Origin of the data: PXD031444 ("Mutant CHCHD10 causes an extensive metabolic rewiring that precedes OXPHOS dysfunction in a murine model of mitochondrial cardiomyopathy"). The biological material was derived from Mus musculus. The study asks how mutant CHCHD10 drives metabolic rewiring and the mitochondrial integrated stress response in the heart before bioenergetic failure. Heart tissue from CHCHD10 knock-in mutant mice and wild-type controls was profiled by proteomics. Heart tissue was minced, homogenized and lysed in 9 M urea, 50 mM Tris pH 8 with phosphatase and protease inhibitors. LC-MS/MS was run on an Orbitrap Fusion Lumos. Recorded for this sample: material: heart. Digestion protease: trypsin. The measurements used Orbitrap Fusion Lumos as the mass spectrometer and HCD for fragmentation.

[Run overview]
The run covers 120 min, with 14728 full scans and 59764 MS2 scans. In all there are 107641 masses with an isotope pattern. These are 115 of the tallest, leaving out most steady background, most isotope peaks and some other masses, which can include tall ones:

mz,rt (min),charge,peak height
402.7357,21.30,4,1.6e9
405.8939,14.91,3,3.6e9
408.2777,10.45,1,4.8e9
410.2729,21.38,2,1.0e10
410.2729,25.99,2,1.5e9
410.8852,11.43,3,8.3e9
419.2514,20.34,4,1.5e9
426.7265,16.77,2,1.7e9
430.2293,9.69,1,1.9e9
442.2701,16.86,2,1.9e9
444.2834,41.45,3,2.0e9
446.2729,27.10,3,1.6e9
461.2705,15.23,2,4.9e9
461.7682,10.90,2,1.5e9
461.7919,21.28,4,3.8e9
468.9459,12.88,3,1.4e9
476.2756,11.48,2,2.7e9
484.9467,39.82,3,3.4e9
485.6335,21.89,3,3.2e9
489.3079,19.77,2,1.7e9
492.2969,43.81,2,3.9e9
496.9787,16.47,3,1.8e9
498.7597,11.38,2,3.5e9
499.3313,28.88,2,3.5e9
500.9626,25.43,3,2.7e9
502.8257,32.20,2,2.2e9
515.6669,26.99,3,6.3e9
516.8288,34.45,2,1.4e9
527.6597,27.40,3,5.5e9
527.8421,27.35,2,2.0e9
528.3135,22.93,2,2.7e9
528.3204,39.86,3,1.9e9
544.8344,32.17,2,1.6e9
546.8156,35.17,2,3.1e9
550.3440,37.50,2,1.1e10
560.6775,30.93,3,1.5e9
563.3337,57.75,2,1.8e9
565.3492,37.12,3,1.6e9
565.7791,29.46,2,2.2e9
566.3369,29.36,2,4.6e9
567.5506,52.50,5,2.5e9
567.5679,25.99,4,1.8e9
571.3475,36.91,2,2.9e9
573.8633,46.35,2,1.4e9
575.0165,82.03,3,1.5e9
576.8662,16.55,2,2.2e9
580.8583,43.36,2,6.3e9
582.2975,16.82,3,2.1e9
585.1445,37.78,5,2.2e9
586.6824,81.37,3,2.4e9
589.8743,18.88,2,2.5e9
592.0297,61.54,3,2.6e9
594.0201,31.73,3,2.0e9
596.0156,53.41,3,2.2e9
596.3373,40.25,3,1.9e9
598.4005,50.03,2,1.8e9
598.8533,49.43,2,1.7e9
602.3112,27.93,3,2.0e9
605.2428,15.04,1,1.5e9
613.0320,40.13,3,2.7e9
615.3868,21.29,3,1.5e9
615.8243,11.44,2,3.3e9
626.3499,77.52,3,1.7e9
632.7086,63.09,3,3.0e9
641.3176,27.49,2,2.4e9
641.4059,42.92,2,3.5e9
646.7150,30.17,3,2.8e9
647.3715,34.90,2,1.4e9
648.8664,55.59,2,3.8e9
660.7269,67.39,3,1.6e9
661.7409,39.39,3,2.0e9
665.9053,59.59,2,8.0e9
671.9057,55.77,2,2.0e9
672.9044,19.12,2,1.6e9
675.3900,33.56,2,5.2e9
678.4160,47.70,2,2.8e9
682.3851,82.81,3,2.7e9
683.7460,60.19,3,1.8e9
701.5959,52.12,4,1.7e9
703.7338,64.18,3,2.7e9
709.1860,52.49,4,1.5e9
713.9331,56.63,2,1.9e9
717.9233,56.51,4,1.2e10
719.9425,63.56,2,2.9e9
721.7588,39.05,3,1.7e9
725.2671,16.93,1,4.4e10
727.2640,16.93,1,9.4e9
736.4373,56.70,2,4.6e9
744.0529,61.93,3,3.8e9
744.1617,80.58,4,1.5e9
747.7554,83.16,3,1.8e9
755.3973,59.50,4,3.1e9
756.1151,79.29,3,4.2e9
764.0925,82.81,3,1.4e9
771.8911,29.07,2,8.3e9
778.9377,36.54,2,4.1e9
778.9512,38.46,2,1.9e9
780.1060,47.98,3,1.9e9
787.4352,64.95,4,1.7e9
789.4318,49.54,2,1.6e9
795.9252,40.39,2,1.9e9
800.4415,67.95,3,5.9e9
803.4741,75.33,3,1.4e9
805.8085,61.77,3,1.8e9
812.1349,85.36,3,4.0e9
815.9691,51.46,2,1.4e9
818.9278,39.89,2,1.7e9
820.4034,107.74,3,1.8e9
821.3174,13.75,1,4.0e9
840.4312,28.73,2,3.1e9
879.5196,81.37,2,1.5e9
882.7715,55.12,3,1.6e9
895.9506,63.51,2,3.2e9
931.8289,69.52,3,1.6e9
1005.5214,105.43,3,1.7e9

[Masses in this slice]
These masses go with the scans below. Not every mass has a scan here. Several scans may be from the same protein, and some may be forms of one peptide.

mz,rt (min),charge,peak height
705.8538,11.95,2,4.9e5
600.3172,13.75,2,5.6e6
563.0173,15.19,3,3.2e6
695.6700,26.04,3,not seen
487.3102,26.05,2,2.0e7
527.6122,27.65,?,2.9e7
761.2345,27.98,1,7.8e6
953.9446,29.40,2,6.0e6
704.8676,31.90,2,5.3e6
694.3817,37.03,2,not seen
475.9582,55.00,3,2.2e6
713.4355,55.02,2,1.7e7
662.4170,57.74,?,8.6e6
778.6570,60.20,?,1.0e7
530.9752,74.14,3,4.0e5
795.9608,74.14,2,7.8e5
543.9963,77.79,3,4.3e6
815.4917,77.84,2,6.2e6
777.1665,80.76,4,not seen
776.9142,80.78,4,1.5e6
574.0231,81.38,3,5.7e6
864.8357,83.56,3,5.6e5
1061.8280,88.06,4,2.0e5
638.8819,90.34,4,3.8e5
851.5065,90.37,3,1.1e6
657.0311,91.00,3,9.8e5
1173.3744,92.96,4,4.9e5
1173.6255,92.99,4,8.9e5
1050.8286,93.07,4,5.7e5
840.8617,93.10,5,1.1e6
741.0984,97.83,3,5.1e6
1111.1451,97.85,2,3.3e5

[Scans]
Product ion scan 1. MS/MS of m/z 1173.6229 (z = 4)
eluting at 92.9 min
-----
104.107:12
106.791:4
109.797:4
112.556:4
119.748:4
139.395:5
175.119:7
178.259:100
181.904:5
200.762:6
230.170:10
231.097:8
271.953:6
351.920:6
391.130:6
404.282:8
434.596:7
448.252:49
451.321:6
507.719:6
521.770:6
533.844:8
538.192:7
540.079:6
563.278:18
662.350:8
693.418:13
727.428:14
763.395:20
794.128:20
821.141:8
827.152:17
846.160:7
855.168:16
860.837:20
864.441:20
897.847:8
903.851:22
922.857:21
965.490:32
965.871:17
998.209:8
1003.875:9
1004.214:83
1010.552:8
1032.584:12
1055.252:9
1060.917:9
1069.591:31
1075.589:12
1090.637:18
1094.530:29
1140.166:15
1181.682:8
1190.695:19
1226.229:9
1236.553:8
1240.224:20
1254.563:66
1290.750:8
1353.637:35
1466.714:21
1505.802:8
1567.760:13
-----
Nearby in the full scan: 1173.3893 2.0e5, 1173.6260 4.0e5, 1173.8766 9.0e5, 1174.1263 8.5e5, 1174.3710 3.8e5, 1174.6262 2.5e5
Fragment annotation: y1+ (175.119), y4+ (448.252), y5+ (563.278), y6+ (662.350), y7+ (763.395), y8+ (864.441), y9+ (965.490), y10+ (1094.530), y11+ (1254.563), y12+ (1353.637), y13+ (1466.714), y14+ (1567.760), b1+ (404.282), b4++ (533.844), b14++ (1090.637), b14+++ (727.428), b15++ (1140.166), b16++ (1190.695), b16+++ (794.128), b17++ (1240.224), b17+++ (827.152), b18++ (1290.750), b18+++ (860.837), b19+++ (903.851), b20+++ (922.857), b21+++ (965.871), b22++ (1505.802), b22+++ (1004.214), b24+++ (1075.589), y11-H2O+ (1236.553), b16-H2O++ (1181.682), int TE (231.097), int C[+57.0215]ET (391.130)
Top hit: [+304.2071]-VTEK[+304.2071]PSIFSRPLTDVTVTEGEDLTLVC[+57.0215]ETTTVDSSVR as its M+1 isotope (almost certain)

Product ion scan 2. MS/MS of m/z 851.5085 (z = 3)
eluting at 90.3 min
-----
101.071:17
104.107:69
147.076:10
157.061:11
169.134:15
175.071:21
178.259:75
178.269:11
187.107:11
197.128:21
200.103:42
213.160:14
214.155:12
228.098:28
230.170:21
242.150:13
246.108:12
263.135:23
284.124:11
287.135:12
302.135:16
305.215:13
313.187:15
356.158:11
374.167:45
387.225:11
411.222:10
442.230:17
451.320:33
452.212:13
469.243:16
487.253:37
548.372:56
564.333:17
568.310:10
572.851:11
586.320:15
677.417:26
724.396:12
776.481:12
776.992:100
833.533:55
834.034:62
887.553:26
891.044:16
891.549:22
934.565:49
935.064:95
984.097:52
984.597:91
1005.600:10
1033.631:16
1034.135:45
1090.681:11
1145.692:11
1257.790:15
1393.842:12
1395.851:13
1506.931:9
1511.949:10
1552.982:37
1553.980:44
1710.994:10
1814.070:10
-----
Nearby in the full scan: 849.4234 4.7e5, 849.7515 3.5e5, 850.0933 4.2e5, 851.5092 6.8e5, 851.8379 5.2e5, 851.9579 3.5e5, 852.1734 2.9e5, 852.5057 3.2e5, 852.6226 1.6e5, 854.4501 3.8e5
Fragment annotation: y1+ (451.320), y2+ (548.372), y3+ (677.417), y5+ (887.553), y7++ (572.851), y8+ (1257.790), y11+ (1552.982), y11++ (776.992), y12++ (833.533), y13++ (891.044), y14++ (934.565), y15++ (984.097), y16++ (1033.631), b2+ (175.071), b3+ (246.108), b4+ (374.167), b5+ (487.253), b6+ (586.320), y18-NH3++ (1145.692), b2-H2O+ (157.061), b3-H2O+ (228.098), b4-H2O+ (356.158), b5-H2O+ (469.243), b6-H2O+ (568.310), a2+ (147.076), int PV-CO (169.134), int VS (187.107), int PV (197.128), int AQ (200.103), int LV (213.160), int QL-CO (214.155), int QL (242.150), int VSD-H2O (284.124), int SAQ (287.135), int VSD (302.135), int AQL (313.187), Imm-Q (101.071), intact tag (305.215), y12++ 13C (834.034), y13++ 13C (891.549), y14++ 13C (935.064), y15++ 13C (984.597), y11+ 13C (1553.980)
Top hit: SSAQLVVSDIPVVLTRPLEPK[+304.2071] (almost certain)

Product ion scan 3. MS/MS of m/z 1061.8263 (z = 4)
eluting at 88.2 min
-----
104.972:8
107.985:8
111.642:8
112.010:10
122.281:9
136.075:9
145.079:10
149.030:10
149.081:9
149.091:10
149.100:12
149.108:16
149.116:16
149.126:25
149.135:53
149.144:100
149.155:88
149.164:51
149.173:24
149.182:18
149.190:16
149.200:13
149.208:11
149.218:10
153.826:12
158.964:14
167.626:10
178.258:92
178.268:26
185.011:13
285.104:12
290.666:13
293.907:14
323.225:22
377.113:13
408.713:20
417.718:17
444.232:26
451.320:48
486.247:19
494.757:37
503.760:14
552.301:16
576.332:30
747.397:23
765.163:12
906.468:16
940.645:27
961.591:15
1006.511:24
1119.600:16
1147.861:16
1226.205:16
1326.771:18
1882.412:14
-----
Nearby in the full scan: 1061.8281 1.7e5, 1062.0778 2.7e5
Fragment annotation: y1+ (451.320), y3+ (940.645), y8++ (961.591), b3+ (576.332), b5+ (747.397), b8+ (1006.511), b9+ (1119.600)
Top hit: [+304.2071]-AEAGNSATLSC[+57.0215]EVAQAQTEVTWFK[+304.2071]DGK[+304.2071]K[+304.2071] as its M+1 isotope (about even) / [+304.2071]-AEAGNSATLSC[+57.0215]EVAQAQ[+0.9840]TEVTWFK[+304.2071]DGK[+304.2071]K[+304.2071] (less likely) / [+304.2071]-AEAGNSATLSC[+57.0215]EVAQ[+0.9840]AQTEVTWFK[+304.2071]DGK[+304.2071]K[+304.2071] (less likely)
The 1 Da shift has two readings: isotope or deamidation.

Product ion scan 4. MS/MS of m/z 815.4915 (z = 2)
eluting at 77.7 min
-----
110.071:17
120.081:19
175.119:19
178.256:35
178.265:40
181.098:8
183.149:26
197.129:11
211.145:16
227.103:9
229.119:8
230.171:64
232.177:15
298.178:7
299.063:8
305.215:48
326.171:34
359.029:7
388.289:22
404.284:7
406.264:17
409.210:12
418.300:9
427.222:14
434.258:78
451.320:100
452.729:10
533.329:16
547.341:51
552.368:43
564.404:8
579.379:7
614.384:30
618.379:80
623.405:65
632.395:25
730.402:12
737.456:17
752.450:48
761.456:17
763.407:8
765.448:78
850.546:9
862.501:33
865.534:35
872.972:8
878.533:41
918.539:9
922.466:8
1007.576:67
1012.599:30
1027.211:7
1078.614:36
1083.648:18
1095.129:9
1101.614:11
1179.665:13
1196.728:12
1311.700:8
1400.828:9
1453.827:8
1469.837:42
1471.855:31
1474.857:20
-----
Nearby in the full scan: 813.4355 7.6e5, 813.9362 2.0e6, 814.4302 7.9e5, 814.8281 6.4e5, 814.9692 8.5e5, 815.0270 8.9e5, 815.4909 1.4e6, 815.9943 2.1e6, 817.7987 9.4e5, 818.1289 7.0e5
Fragment annotation: y1+ (451.320), y2+ (552.368), y3+ (623.405), y4+ (752.450), y5+ (865.534), y6+ (1012.599), y7+ (1083.648), y8+ (1196.728), b1+ (434.258), b2+ (547.341), b3+ (618.379), b4+ (765.448), b5+ (878.533), b6+ (1007.576), b7+ (1078.614), b8+ (1179.665), a1+ (406.264), a4+ (737.456), Imm-F (120.081), intact tag (305.215)
Top hit: [+304.2071]-ELAFLEATK[+304.2071] (almost certain)

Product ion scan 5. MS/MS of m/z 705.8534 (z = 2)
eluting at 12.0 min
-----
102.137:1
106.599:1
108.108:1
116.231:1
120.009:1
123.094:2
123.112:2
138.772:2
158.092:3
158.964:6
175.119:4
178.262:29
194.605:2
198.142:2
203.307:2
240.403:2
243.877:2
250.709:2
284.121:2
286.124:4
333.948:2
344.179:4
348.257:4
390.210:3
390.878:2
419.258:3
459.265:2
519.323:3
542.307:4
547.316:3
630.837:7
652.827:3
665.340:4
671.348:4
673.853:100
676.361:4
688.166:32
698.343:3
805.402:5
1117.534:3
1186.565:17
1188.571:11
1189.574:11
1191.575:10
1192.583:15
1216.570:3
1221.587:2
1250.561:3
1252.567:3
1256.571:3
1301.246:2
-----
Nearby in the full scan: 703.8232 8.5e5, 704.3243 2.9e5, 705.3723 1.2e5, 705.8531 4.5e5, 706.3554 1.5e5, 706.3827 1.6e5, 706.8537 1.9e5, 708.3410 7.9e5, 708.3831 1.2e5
Fragment annotation: y1+ (175.119), y5+ (459.265), b1+ (419.258), b2+ (547.316), b3+ (676.361), b4+ (805.402), y1-NH3+ (158.092), y6-CH4SO+ (542.307), y7-CH4SO+ (671.348), a2+ (519.323), p-CH4SO++ (673.853)
Top hit: [+304.2071]-NQEEM[+15.9949]VAGGR (highly likely)

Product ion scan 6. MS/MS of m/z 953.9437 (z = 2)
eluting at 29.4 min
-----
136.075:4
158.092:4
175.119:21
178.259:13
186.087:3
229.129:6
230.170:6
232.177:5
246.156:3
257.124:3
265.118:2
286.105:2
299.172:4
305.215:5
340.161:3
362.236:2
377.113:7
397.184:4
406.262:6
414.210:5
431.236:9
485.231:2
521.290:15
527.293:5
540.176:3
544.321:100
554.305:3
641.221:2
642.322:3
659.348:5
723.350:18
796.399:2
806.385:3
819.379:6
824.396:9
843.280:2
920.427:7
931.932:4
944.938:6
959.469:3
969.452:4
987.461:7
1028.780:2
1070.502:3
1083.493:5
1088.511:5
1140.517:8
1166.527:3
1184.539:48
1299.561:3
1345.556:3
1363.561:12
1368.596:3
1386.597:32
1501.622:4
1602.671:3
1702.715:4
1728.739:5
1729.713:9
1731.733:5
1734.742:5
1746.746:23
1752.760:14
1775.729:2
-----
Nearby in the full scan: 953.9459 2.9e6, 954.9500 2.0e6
Fragment annotation: y1+ (175.119), y2+ (246.156), y4+ (431.236), y5+ (544.321), y6+ (659.348), y7+ (819.379), y8+ (920.427), y9+ (1083.493), y10+ (1184.539), y11+ (1299.561), y12+ (1386.597), y13+ (1501.622), b1+ (406.262), b2+ (521.290), b4+ (723.350), b5+ (824.396), b6+ (987.461), b7+ (1088.511), b9+ (1363.561), y1-NH3+ (158.092), y2-NH3+ (229.129), y4-NH3+ (414.210), y5-NH3+ (527.293), y6-NH3+ (642.322), y10-H2O+ (1166.527), y12-H2O+ (1368.596), b5-H2O+ (806.385), b6-H2O+ (969.452), b7-H2O+ (1070.502), b9-H2O+ (1345.556), a5+ (796.399), a6+ (959.469), p-H2O++ (944.938), int GQ (186.087), int GQA (257.124), int TY (265.118), int IGQ (299.172), int TC[+57.0215]D (377.113), int YTC[+57.0215]D (540.176), Imm-Y (136.075), intact tag (305.215)
Top hit: [+304.2071]-TDSDTYTC[+57.0215]DIGQAR (almost certain)

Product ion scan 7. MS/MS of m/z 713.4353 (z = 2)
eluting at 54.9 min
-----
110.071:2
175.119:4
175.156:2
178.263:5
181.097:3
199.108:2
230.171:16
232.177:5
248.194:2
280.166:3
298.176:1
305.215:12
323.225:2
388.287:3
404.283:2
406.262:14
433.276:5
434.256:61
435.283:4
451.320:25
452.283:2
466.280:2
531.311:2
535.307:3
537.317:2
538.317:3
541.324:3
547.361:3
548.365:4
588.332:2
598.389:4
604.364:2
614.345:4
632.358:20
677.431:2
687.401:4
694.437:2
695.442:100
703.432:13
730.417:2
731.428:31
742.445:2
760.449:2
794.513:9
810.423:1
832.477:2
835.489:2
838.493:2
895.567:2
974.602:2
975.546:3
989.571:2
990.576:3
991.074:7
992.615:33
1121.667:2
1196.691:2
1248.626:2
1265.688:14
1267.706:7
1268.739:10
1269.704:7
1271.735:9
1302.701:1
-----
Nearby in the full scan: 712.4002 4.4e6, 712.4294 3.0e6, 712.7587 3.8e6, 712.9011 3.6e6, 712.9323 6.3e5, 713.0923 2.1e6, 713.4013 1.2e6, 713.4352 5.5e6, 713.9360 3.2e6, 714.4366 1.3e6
Fragment annotation: y1+ (451.320), y2+ (598.389), y3+ (695.442), y4+ (794.513), y5+ (895.567), y6+ (992.615), b1+ (434.256), b2+ (531.311), b3+ (632.358), b4+ (731.428), b6+ (975.546), y3-H2O+ (677.431), y6-H2O+ (974.602), b3-H2O+ (614.345), a1+ (406.262), a3+ (604.364), a4+ (703.432), int PT-H2O (181.097), int PT (199.108), int PTV-H2O (280.166), int PTV (298.176), intact tag (305.215)
Top hit: [+304.2071]-EPTVPFK[+304.2071] (almost certain)

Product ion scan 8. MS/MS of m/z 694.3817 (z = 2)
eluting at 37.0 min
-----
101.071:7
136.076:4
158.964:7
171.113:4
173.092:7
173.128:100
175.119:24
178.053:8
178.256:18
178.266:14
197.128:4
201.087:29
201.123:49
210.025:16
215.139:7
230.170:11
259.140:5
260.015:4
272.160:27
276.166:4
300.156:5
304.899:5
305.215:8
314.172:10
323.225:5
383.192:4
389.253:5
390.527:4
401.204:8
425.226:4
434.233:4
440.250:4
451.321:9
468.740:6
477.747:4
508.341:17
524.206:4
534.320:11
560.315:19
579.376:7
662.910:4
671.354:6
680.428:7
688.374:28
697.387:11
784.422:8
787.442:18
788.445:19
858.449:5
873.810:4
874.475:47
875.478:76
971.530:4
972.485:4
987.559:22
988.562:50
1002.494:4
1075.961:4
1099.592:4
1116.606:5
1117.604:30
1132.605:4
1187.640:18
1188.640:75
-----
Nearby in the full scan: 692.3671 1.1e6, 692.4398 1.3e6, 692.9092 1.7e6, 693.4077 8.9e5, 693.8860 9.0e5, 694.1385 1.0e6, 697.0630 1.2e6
Fragment annotation: y1+ (175.119), y2+ (276.166), y3+ (389.253), y5+ (560.315), y6+ (688.374), y7+ (787.442), y8+ (874.475), y9+ (987.559), y10+ (1116.606), y11+ (1187.640), b2+ (201.123), b3+ (272.160), b4+ (401.204), y2-NH3+ (259.140), y6-NH3+ (671.354), b4-H2O+ (383.192), a2+ (173.128), int VA (171.113), int AE-CO (173.092), int LT-H2O (197.128), int AE (201.087), int LT (215.139), int VAE (300.156), int AEL (314.172), Imm-Q (101.071)
Top hit: TVAELSVQGNLTR (almost certain)

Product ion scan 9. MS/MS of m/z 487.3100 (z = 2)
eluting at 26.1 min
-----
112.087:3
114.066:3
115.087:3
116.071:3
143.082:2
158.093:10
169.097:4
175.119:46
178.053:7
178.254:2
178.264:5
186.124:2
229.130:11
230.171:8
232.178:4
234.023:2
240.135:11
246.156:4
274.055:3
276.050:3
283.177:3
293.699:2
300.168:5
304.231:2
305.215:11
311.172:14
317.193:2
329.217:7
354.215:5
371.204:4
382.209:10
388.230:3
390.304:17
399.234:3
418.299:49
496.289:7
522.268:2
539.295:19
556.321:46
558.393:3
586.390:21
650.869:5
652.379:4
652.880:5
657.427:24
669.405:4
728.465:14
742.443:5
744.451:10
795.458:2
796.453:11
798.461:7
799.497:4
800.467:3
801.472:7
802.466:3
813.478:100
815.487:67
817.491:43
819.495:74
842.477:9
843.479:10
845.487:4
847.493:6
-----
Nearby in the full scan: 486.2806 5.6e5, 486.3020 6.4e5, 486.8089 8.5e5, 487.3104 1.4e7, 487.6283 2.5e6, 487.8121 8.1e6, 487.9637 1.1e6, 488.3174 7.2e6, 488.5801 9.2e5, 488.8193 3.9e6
Fragment annotation: y1+ (175.119), y2+ (246.156), y3+ (317.193), y4+ (388.230), y6+ (556.321), b1+ (418.299), b3+ (586.390), b4+ (657.427), b5+ (728.465), b6+ (799.497), y1-NH3+ (158.093), y2-NH3+ (229.130), y3-NH3+ (300.168), y4-NH3+ (371.204), y6-NH3+ (539.295), a1+ (390.304), a3+ (558.393), int PAA (240.135), int PAAA (311.172), int PAAAA (382.209), Imm-R-NH3 (112.087), intact tag (305.215)
Top hit: [+304.2071]-LPAAAAR (almost certain)

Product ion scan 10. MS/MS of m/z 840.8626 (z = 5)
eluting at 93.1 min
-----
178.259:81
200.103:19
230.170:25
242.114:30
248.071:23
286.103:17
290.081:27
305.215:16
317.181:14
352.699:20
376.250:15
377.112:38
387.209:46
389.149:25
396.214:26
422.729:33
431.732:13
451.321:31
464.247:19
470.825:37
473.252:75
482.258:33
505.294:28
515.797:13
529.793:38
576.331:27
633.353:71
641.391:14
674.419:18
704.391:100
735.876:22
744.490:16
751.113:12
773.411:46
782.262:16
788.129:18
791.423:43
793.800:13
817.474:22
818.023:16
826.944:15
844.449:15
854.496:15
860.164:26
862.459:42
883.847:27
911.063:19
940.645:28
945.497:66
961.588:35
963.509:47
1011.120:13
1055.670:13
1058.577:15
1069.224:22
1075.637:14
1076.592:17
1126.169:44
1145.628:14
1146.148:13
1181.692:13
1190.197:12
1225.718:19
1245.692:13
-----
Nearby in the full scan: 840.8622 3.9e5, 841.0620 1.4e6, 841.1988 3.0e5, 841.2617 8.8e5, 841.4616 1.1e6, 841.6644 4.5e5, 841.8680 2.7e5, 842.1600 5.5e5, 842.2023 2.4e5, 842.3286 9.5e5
Fragment annotation: y1+ (451.321), y3+ (940.645), y3++ (470.825), y4+ (1055.670), y5++ (744.490), y6++ (818.023), y7++ (911.063), y8++ (961.588), y8+++ (641.391), y9++ (1011.120), y9+++ (674.419), y10++ (1075.637), y11++ (1126.169), y11+++ (751.113), y12++ (1190.197), y12+++ (793.800), y13++ (1225.718), y13+++ (817.474), y14+++ (860.164), y15+++ (883.847), b1+ (376.250), b2+ (505.294), b3+ (576.331), b4+ (633.353), b5+ (704.391), b6+ (791.423), b7+ (862.459), b8+ (963.509), b9+ (1076.592), y12-NH3++ (1181.692), b6-H2O+ (773.411), b7-H2O+ (844.449), b8-H2O+ (945.497), b9-H2O+ (1058.577), int AQ (200.103), int SC[+57.0215] (248.071), int C[+57.0215]E (290.081), int SC[+57.0215]E (377.112), int C[+57.0215]EV (389.149), intact tag (305.215)
Top hit: [+304.2071]-AEAGASATLSC[+57.0215]EVAQAQTEVTWFK[+304.2071]DGK[+304.2071]K[+304.2071] (almost certain)

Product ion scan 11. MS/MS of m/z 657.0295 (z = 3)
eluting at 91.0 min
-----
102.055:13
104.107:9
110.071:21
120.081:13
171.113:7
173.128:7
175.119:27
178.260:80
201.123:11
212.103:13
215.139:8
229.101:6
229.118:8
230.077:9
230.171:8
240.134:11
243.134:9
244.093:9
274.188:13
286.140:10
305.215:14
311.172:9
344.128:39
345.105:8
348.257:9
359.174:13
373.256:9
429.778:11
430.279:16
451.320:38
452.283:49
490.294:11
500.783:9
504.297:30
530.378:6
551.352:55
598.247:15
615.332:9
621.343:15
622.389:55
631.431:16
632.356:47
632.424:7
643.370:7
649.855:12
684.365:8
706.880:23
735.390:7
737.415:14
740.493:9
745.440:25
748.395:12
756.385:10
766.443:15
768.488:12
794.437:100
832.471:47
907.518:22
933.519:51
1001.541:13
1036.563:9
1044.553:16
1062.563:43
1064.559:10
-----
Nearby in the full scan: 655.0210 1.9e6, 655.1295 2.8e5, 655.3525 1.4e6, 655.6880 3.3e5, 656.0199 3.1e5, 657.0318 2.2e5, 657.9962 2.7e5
Fragment annotation: y1+ (175.119), y2+ (274.188), y3+ (373.256), y4+ (504.297), y5+ (632.356), y6+ (745.440), y7+ (832.471), y8+ (933.519), y9+ (1062.563), b1+ (452.283), b2+ (551.352), b3+ (622.389), b4+ (737.415), b5+ (794.437), b6+ (907.518), b7+ (1036.563), y5-NH3+ (615.332), y9-H2O+ (1044.553), a5+ (766.443), int VA (171.113), int SI-CO (173.128), int SI (201.123), int IE-CO (215.139), int IE (243.134), int AN[+0.9840]G (244.093), int VAN[+0.9840] (286.140), int QMV (359.174), Imm-E (102.055), Imm-F (120.081), intact tag (305.215)
Top hit: [+304.2071]-FVAN[+0.9840]GIETSIQMVVR (almost certain)

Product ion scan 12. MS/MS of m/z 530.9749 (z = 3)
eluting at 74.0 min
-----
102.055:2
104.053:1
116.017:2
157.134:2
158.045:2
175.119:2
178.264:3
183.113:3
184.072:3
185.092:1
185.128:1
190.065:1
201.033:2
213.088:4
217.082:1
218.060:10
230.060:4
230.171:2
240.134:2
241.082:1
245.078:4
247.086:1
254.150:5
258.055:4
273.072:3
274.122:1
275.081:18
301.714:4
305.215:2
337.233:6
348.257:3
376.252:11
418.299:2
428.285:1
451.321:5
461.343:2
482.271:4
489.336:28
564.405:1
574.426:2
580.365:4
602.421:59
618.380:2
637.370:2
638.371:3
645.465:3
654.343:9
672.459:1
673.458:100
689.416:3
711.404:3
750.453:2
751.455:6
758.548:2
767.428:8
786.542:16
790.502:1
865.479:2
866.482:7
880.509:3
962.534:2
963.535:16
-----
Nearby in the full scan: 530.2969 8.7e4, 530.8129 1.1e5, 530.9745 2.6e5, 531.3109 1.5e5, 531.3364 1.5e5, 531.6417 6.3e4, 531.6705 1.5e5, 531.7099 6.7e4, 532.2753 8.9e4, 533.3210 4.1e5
Fragment annotation: y1+ (451.321), y2+ (580.365), y3+ (711.404), b3+ (654.343), b4+ (767.428), b5+ (880.509), Imm-E (102.055), Imm-M (104.053), intact tag (305.215)
Top hit: [+304.2071]-YADLLMEK[+304.2071] (highly likely)

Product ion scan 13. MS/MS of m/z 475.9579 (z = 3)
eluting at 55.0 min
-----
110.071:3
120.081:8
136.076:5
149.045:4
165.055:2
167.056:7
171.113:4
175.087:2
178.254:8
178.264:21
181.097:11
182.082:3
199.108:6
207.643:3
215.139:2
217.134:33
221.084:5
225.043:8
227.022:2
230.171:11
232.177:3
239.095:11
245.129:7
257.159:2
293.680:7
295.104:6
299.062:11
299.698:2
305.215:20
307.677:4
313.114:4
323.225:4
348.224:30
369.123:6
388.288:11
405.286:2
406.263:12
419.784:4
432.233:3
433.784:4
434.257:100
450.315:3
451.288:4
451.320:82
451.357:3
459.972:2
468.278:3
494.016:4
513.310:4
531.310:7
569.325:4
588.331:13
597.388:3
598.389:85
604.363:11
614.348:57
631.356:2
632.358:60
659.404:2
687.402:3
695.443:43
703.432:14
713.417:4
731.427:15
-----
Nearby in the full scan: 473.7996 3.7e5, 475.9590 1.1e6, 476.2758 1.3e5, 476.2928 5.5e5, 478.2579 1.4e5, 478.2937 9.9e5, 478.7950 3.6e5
Same neutral mass as scan 7, at another charge and at about the same time. Recurring here: scan 7's b1+, b2+, b3+, b4+, y1+, y2+ and y3+.
Fragment annotation: y1+ (451.320), y2+ (598.389), y2++ (299.698), y3+ (695.443), y3++ (348.224), b1+ (434.257), b2+ (531.310), b3+ (632.358), b4+ (731.427), b3-H2O+ (614.348), b4-H2O+ (713.417), a1+ (406.263), a3+ (604.363), a4+ (703.432), int PT-CO (171.113), int PT-H2O (181.097), int PT (199.108), int PF-CO (217.134), int PF (245.129), Imm-F (120.081), intact tag (305.215)
Top hit: [+304.2071]-EPTVPFK[+304.2071] (almost certain)

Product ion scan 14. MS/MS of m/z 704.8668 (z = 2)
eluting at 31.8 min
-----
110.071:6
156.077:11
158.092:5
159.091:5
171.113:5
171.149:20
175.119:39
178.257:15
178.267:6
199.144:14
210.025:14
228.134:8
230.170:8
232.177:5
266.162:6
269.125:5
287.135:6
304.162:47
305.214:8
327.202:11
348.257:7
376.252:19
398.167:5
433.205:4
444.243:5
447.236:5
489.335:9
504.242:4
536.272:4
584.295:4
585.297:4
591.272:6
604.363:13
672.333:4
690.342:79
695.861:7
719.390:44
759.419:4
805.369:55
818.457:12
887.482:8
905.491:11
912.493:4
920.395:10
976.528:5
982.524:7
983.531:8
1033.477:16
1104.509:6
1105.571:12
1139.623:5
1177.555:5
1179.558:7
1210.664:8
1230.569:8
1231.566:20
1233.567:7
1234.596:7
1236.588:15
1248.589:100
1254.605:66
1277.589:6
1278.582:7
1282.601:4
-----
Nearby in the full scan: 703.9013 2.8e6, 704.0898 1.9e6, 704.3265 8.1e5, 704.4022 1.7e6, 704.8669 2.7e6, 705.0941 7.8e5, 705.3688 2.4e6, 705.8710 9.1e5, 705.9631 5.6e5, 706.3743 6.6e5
Fragment annotation: y1+ (175.119), y2+ (304.162), y3+ (433.205), y4+ (504.242), y5+ (591.272), y6+ (690.342), y7+ (805.369), y8+ (920.395), y9+ (1033.477), b1+ (376.252), b2+ (489.335), b3+ (604.363), b4+ (719.390), b5+ (818.457), b6+ (905.491), b7+ (976.528), b8+ (1105.571), y1-NH3+ (158.092), y2-NH3+ (287.135), y6-H2O+ (672.333), b6-H2O+ (887.482), a1+ (348.257), p-H2O++ (695.861), intact tag (305.214)
Top hit: [+304.2071]-ALDDVSAEER (almost certain)

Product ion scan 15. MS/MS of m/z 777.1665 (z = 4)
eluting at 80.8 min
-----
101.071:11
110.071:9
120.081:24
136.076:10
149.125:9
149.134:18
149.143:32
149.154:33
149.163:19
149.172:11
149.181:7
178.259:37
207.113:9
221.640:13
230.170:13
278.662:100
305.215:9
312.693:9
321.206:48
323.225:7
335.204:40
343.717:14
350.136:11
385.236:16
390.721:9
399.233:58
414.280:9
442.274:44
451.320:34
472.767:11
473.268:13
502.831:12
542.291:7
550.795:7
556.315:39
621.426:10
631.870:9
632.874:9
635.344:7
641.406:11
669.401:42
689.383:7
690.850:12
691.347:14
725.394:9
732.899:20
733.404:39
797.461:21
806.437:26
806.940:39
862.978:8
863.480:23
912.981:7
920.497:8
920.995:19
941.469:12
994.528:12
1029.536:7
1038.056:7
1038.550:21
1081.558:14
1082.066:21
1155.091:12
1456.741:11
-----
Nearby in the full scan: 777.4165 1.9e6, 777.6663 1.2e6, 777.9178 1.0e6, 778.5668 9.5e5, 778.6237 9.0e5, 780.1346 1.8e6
Fragment annotation: y1+ (451.320), y3+ (621.426), y6++ (502.831), y8++ (631.870), y9++ (689.383), y10++ (732.899), y11++ (806.437), y12++ (862.978), y13++ (920.497), b1+ (442.274), b1++ (221.640), b2+ (556.315), b2++ (278.662), b3+ (669.401), b3++ (335.204), b4+ (797.461), b4++ (399.233), b5++ (472.767), b9++ (690.850), b4-NH3++ (390.721), b7-H2O++ (550.795), a1+ (414.280), a3+ (641.406), int SFD (350.136), Imm-Q (101.071), Imm-H (110.071), Imm-F (120.081), intact tag (305.215), b5++ 13C (473.268), b9++ 13C (691.347), y10++ 13C (733.404), y11++ 13C (806.940), y12++ 13C (863.480), y13++ 13C (920.995)
Top hit: [+304.2071]-HNIQFSSFDIFSDEEVRQGLK[+304.2071] as its M+1 isotope (almost certain)

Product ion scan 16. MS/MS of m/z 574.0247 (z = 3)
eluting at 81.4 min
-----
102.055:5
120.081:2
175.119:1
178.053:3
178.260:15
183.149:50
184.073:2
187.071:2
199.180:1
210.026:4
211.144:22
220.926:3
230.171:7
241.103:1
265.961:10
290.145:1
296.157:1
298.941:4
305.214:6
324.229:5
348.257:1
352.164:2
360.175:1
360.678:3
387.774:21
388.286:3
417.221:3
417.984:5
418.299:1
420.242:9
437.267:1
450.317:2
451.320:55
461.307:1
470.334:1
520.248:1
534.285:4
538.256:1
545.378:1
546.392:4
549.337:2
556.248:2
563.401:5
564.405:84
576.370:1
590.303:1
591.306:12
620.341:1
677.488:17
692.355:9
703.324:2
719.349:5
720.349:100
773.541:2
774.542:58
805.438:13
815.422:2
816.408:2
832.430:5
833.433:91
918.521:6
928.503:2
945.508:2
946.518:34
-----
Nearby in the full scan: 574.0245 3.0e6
Fragment annotation: y1+ (451.320), y2+ (564.405), y3+ (677.488), y4+ (774.542), y4++ (387.774), b1+ (420.242), b2+ (534.285), b3+ (591.306), b4+ (720.349), b5+ (833.433), b6+ (946.518), y2-H2O+ (546.392), b4-NH3+ (703.324), b5-H2O+ (815.422), b5-NH3+ (816.408), b6-H2O+ (928.503), a4+ (692.355), a5+ (805.438), a6+ (918.521), int LP-CO (183.149), int GE (187.071), int LP (211.144), int LLP (324.229), Imm-E (102.055), intact tag (305.214)
Top hit: [+304.2071]-DNGELLPILK[+304.2071] (almost certain)

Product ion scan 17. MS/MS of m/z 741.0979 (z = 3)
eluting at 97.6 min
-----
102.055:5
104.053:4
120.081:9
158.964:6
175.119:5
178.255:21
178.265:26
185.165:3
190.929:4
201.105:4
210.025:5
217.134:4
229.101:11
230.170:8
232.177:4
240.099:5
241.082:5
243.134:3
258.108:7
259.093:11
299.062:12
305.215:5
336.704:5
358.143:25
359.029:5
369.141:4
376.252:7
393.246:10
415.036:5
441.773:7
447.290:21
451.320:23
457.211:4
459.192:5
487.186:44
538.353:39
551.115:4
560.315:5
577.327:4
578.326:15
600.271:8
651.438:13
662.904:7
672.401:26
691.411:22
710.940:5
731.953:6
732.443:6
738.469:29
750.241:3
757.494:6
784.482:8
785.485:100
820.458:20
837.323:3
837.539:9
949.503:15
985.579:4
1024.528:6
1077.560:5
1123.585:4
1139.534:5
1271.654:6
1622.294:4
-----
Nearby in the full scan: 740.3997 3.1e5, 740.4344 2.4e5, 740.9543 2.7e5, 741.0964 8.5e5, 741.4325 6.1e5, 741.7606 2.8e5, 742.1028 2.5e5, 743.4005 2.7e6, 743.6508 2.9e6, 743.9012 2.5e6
Fragment annotation: y1+ (451.320), y2+ (538.353), y3+ (651.438), y4+ (738.469), y5+ (837.539), b1+ (376.252), b2+ (447.290), b4+ (672.401), b5+ (785.485), b9+ (1271.654), a5+ (757.494), int PME (358.143), int PMEE (487.186), int PMEEL (600.271), Imm-E (102.055), Imm-M (104.053), intact tag (305.215)
Top hit: [+304.2071]-AAPQLPMEELVSLSK[+304.2071] (almost certain)

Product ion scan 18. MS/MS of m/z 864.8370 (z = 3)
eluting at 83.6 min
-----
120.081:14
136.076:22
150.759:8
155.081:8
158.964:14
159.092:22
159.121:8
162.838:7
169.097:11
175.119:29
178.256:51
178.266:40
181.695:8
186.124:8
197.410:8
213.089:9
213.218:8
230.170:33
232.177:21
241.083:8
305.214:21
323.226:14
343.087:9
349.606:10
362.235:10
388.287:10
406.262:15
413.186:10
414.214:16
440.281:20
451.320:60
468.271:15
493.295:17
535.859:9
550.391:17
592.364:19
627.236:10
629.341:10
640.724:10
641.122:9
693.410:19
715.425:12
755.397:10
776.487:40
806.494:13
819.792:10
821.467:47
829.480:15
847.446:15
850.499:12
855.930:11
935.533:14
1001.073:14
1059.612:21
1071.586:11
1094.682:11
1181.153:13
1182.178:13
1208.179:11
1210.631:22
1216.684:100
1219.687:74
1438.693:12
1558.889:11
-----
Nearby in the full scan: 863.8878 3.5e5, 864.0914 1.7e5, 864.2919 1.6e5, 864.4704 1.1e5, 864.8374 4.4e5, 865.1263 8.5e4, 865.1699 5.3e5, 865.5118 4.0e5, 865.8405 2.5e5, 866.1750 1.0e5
Fragment annotation: y1+ (451.320), y2+ (550.391), y4+ (776.487), y6+ (1059.612), y9++ (715.425), y10+ (1558.889), y11++ (829.480), y14++ (1001.073), b1+ (406.262), b2+ (493.295), b3+ (592.364), b4+ (693.410), b5+ (806.494), b6+ (935.533), b16++ (1071.586), Imm-W (159.092), intact tag (305.214)
Top hit: [+304.2071]-TSVTLEVELTRPWPEVK[+304.2071] (almost certain)

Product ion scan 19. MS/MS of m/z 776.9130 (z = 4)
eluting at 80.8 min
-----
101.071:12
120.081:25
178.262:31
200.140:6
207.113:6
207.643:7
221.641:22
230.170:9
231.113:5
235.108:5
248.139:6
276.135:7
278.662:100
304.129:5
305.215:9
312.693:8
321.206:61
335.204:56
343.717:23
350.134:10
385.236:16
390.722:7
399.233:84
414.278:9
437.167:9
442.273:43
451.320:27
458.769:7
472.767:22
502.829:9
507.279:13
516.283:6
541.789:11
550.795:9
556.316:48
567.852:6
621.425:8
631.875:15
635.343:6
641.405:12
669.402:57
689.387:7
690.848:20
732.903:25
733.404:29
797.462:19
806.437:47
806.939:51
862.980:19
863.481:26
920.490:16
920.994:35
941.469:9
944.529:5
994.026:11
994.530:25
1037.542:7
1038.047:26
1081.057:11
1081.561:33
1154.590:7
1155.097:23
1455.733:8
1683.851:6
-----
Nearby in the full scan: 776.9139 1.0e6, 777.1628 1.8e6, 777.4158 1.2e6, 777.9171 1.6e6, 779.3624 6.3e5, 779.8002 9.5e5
Fragment annotation: y1+ (451.320), y3+ (621.425), y6++ (502.829), y8++ (631.875), y9++ (689.387), y10++ (732.903), y11++ (806.437), y12++ (862.980), y13++ (920.490), y14++ (994.026), y15++ (1037.542), y16++ (1081.057), y17++ (1154.590), b1+ (442.273), b1++ (221.641), b2+ (556.316), b2++ (278.662), b3+ (669.402), b3++ (335.204), b4+ (797.462), b4++ (399.233), b5+ (944.529), b5++ (472.767), b6++ (516.283), b9++ (690.848), b4-NH3++ (390.722), b6-H2O++ (507.279), b7-H2O++ (550.795), a1+ (414.278), a3+ (641.405), int FS-CO (207.113), int FS (235.108), int QF-CO (248.139), int QF (276.135), int SFD (350.134), int SSFD (437.167), Imm-Q (101.071), Imm-F (120.081), intact tag (305.215), y10++ 13C (733.404), y11++ 13C (806.939), y12++ 13C (863.481)
Top hit: [+304.2071]-HNIQFSSFDIFSDEEVRQGLK[+304.2071] (almost certain)

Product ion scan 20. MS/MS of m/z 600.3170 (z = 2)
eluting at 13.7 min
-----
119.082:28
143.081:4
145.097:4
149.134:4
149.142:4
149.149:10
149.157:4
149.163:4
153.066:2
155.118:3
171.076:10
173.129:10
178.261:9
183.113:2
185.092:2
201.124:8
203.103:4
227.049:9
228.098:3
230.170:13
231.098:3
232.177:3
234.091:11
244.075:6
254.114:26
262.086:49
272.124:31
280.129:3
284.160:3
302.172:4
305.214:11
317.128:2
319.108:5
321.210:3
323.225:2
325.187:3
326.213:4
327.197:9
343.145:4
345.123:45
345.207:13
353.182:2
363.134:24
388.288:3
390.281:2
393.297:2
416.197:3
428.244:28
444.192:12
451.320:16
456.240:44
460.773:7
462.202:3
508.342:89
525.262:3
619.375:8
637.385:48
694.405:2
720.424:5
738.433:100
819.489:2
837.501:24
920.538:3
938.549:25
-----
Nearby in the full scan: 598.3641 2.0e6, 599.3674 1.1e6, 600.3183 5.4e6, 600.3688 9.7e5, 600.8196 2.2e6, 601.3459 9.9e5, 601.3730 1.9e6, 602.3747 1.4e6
Fragment annotation: y1+ (451.320), y2+ (508.342), y3+ (637.385), y4+ (738.433), y5+ (837.501), y6+ (938.549), b2+ (262.086), b3+ (363.134), b4+ (462.202), y3-H2O+ (619.375), y4-H2O+ (720.424), y5-H2O+ (819.489), y6-H2O+ (920.538), y6-H2O++ (460.773), b2-H2O+ (244.075), b3-H2O+ (345.123), b4-H2O+ (444.192), a2+ (234.091), int TV-CO (173.129), int TV-H2O (183.113), int TV (201.124), int TE-CO (203.103), int TE (231.098), int TVT-H2O (284.160), int TVT (302.172), intact tag (305.214)
Top hit: TC[+57.0215]TVTEGK[+304.2071] (almost certain)

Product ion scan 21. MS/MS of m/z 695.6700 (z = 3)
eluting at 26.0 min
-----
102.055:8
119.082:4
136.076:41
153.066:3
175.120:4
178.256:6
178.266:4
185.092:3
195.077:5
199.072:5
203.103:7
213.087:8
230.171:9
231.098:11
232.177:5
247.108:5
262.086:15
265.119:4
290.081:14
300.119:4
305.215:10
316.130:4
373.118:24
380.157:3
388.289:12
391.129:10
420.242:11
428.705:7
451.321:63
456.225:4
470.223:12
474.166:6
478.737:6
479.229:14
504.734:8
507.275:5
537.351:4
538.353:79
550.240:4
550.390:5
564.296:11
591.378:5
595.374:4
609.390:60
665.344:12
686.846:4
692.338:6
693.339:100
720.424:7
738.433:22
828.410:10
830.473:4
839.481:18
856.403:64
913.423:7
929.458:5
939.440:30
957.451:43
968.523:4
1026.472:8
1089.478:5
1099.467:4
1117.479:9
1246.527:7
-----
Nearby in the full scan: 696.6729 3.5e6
Fragment annotation: y1+ (451.321), y2+ (538.353), y3+ (609.390), y4+ (738.433), y5+ (839.481), y6+ (968.523), b1+ (420.242), b2+ (507.275), b3+ (564.296), b4+ (693.339), b5+ (856.403), b6+ (957.451), b7+ (1117.479), b8+ (1246.527), y3-H2O+ (591.378), y4-H2O+ (720.424), b6-H2O+ (939.440), b7-H2O+ (1099.467), a4+ (665.344), a5+ (828.410), a6+ (929.458), int ET-CO (203.103), int ET-H2O (213.087), int ET (231.098), int YT-H2O (247.108), int TC[+57.0215] (262.086), int YT (265.119), int C[+57.0215]E (290.081), int TC[+57.0215]E-H2O (373.118), int TC[+57.0215]E (391.129), Imm-E (102.055), Imm-Y (136.076), intact tag (305.215)
Top hit: [+304.2071]-DSGEYTC[+57.0215]ETEASK[+304.2071] (almost certain)

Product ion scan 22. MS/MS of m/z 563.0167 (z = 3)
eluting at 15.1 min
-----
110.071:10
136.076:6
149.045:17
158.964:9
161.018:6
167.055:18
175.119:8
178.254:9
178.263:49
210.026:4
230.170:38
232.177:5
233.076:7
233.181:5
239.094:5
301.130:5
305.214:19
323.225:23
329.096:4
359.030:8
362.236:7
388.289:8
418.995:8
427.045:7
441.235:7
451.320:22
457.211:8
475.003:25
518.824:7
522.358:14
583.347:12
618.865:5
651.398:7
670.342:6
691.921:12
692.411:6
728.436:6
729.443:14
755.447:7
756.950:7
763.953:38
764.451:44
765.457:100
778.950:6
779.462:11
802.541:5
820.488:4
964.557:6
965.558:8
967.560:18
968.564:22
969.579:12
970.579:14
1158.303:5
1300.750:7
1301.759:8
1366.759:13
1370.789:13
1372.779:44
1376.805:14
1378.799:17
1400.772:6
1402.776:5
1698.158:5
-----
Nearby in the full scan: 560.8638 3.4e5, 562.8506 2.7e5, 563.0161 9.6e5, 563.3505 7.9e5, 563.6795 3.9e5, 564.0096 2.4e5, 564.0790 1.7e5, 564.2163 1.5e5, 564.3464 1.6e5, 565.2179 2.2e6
Fragment annotation: y1+ (451.320), y2+ (522.358), y3+ (651.398), y4+ (779.462), b1+ (362.236), b4++ (518.824), b5++ (583.347), b6++ (618.865), intact tag (305.214)
Top hit: [+304.2071]-GNK[+304.2071]QEAK[+304.2071] (more likely than not)

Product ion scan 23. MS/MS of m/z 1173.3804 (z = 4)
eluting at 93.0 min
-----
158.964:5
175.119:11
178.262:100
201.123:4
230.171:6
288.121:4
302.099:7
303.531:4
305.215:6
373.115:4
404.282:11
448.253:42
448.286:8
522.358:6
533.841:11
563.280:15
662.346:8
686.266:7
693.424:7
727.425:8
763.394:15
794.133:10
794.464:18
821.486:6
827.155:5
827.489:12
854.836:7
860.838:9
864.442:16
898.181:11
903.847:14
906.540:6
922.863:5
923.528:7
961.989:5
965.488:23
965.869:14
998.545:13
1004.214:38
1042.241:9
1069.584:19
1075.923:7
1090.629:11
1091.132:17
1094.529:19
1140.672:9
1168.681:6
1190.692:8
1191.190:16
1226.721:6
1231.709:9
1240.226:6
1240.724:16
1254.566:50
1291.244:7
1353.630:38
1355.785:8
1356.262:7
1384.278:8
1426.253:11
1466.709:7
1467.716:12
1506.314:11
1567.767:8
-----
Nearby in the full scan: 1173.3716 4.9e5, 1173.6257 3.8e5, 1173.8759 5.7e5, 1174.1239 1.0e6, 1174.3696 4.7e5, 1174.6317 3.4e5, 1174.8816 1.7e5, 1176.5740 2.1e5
Fragment annotation: y1+ (175.119), y4+ (448.253), y5+ (563.280), y6+ (662.346), y7+ (763.394), y8+ (864.442), y9+ (965.488), y10+ (1094.529), y11+ (1254.566), y12+ (1353.630), y13+ (1466.709), y14+ (1567.767), b1+ (404.282), b4++ (533.841), b14++ (1090.629), b14+++ (727.425), b16++ (1190.692), b16+++ (794.133), b17++ (1240.226), b17+++ (827.155), b18+++ (860.838), b19+++ (903.847), b20+++ (922.863), b21+++ (965.869), b22+++ (1004.214), b17-NH3++ (1231.709), int SI (201.123), int TEG (288.121), int GED (302.099), intact tag (305.215), b16+++ 13C (794.464), b17+++ 13C (827.489), b14++ 13C (1091.132), b16++ 13C (1191.190), b17++ 13C (1240.724), y13+ 13C (1467.716)
Top hit: [+304.2071]-VTEK[+304.2071]PSIFSRPLTDVTVTEGEDLTLVC[+57.0215]ETTTVDSSVR (highly likely)

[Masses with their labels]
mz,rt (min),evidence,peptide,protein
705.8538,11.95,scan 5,[+304.2071]-NQEEM[+15.9949]VAGGR,Obscn
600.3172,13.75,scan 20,TC[+57.0215]TVTEGK[+304.2071],Obscn
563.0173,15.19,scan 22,[+304.2071]-GNK[+304.2071]QEAK[+304.2071] (uncertain),"Glrx3, if the peptide is right"
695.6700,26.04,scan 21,[+304.2071]-DSGEYTC[+57.0215]ETEASK[+304.2071],Obscn
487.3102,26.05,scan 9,[+304.2071]-LPAAAAR,Obscn
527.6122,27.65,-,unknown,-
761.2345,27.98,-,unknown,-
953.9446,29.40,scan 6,[+304.2071]-TDSDTYTC[+57.0215]DIGQAR,Obscn
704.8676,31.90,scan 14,[+304.2071]-ALDDVSAEER,Obscn
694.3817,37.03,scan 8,TVAELSVQGNLTR,Obscn
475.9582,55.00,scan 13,[+304.2071]-EPTVPFK[+304.2071],Obscn
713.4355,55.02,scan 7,[+304.2071]-EPTVPFK[+304.2071],Obscn
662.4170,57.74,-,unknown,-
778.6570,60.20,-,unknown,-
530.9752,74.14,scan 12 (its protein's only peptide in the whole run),[+304.2071]-YADLLMEK[+304.2071],Cdc5l (rests on one peptide)
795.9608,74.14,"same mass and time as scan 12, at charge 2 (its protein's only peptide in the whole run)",[+304.2071]-YADLLMEK[+304.2071],Cdc5l (rests on one peptide)
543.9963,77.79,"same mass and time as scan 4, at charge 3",[+304.2071]-ELAFLEATK[+304.2071],Pcyt2
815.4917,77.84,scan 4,[+304.2071]-ELAFLEATK[+304.2071],Pcyt2
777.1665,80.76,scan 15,[+304.2071]-HNIQFSSFDIFSDEEVRQGLK[+304.2071] as its M+1 isotope,Glrx3
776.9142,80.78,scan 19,[+304.2071]-HNIQFSSFDIFSDEEVRQGLK[+304.2071],Glrx3
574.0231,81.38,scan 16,[+304.2071]-DNGELLPILK[+304.2071],Glrx3
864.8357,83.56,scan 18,[+304.2071]-TSVTLEVELTRPWPEVK[+304.2071],Obscn
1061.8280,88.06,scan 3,[+304.2071]-AEAGNSATLSC[+57.0215]EVAQAQTEVTWFK[+304.2071]DGK[+304.2071]K[+304.2071] as its M+1 isotope (uncertain),Obscn
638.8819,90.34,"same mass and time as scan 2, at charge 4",SSAQLVVSDIPVVLTRPLEPK[+304.2071],Obscn
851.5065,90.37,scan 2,SSAQLVVSDIPVVLTRPLEPK[+304.2071],Obscn
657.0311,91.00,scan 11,[+304.2071]-FVAN[+0.9840]GIETSIQMVVR,Obscn
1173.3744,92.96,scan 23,[+304.2071]-VTEK[+304.2071]PSIFSRPLTDVTVTEGEDLTLVC[+57.0215]ETTTVDSSVR,Obscn
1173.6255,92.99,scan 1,[+304.2071]-VTEK[+304.2071]PSIFSRPLTDVTVTEGEDLTLVC[+57.0215]ETTTVDSSVR as its M+1 isotope,Obscn
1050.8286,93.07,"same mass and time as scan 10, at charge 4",[+304.2071]-AEAGASATLSC[+57.0215]EVAQAQTEVTWFK[+304.2071]DGK[+304.2071]K[+304.2071],Obscn
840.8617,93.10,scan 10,[+304.2071]-AEAGASATLSC[+57.0215]EVAQAQTEVTWFK[+304.2071]DGK[+304.2071]K[+304.2071],Obscn
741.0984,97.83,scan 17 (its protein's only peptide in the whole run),[+304.2071]-AAPQLPMEELVSLSK[+304.2071],Afm (rests on one peptide)
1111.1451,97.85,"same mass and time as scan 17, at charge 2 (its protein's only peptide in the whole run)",[+304.2071]-AAPQLPMEELVSLSK[+304.2071],Afm (rests on one peptide)

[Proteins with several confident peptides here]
- Scans 1, 2, 3, 5, 6, 7, 8, 9, 10, 11, 13, 14, 18, 20, 21 and 23: 14 peptides of Obscurin (Obscn, A2AAJ9). These scans cover residues 244-251, 328-334, 410-422, 454-463, 682-696, 706-712, 967-994, 1243-1270, 2436-2452, 2890-2910, 3084-3093, 3324-3336, 3412-3425 and 3523-3559 of its 8886 residues.
- Scans 15, 16 and 19: 2 peptides of Glutaredoxin-3 (Glrx3, Q9CQM9). These scans cover residues 174-194 and 325-334 of its 337 residues. Scan 22 may belong here too.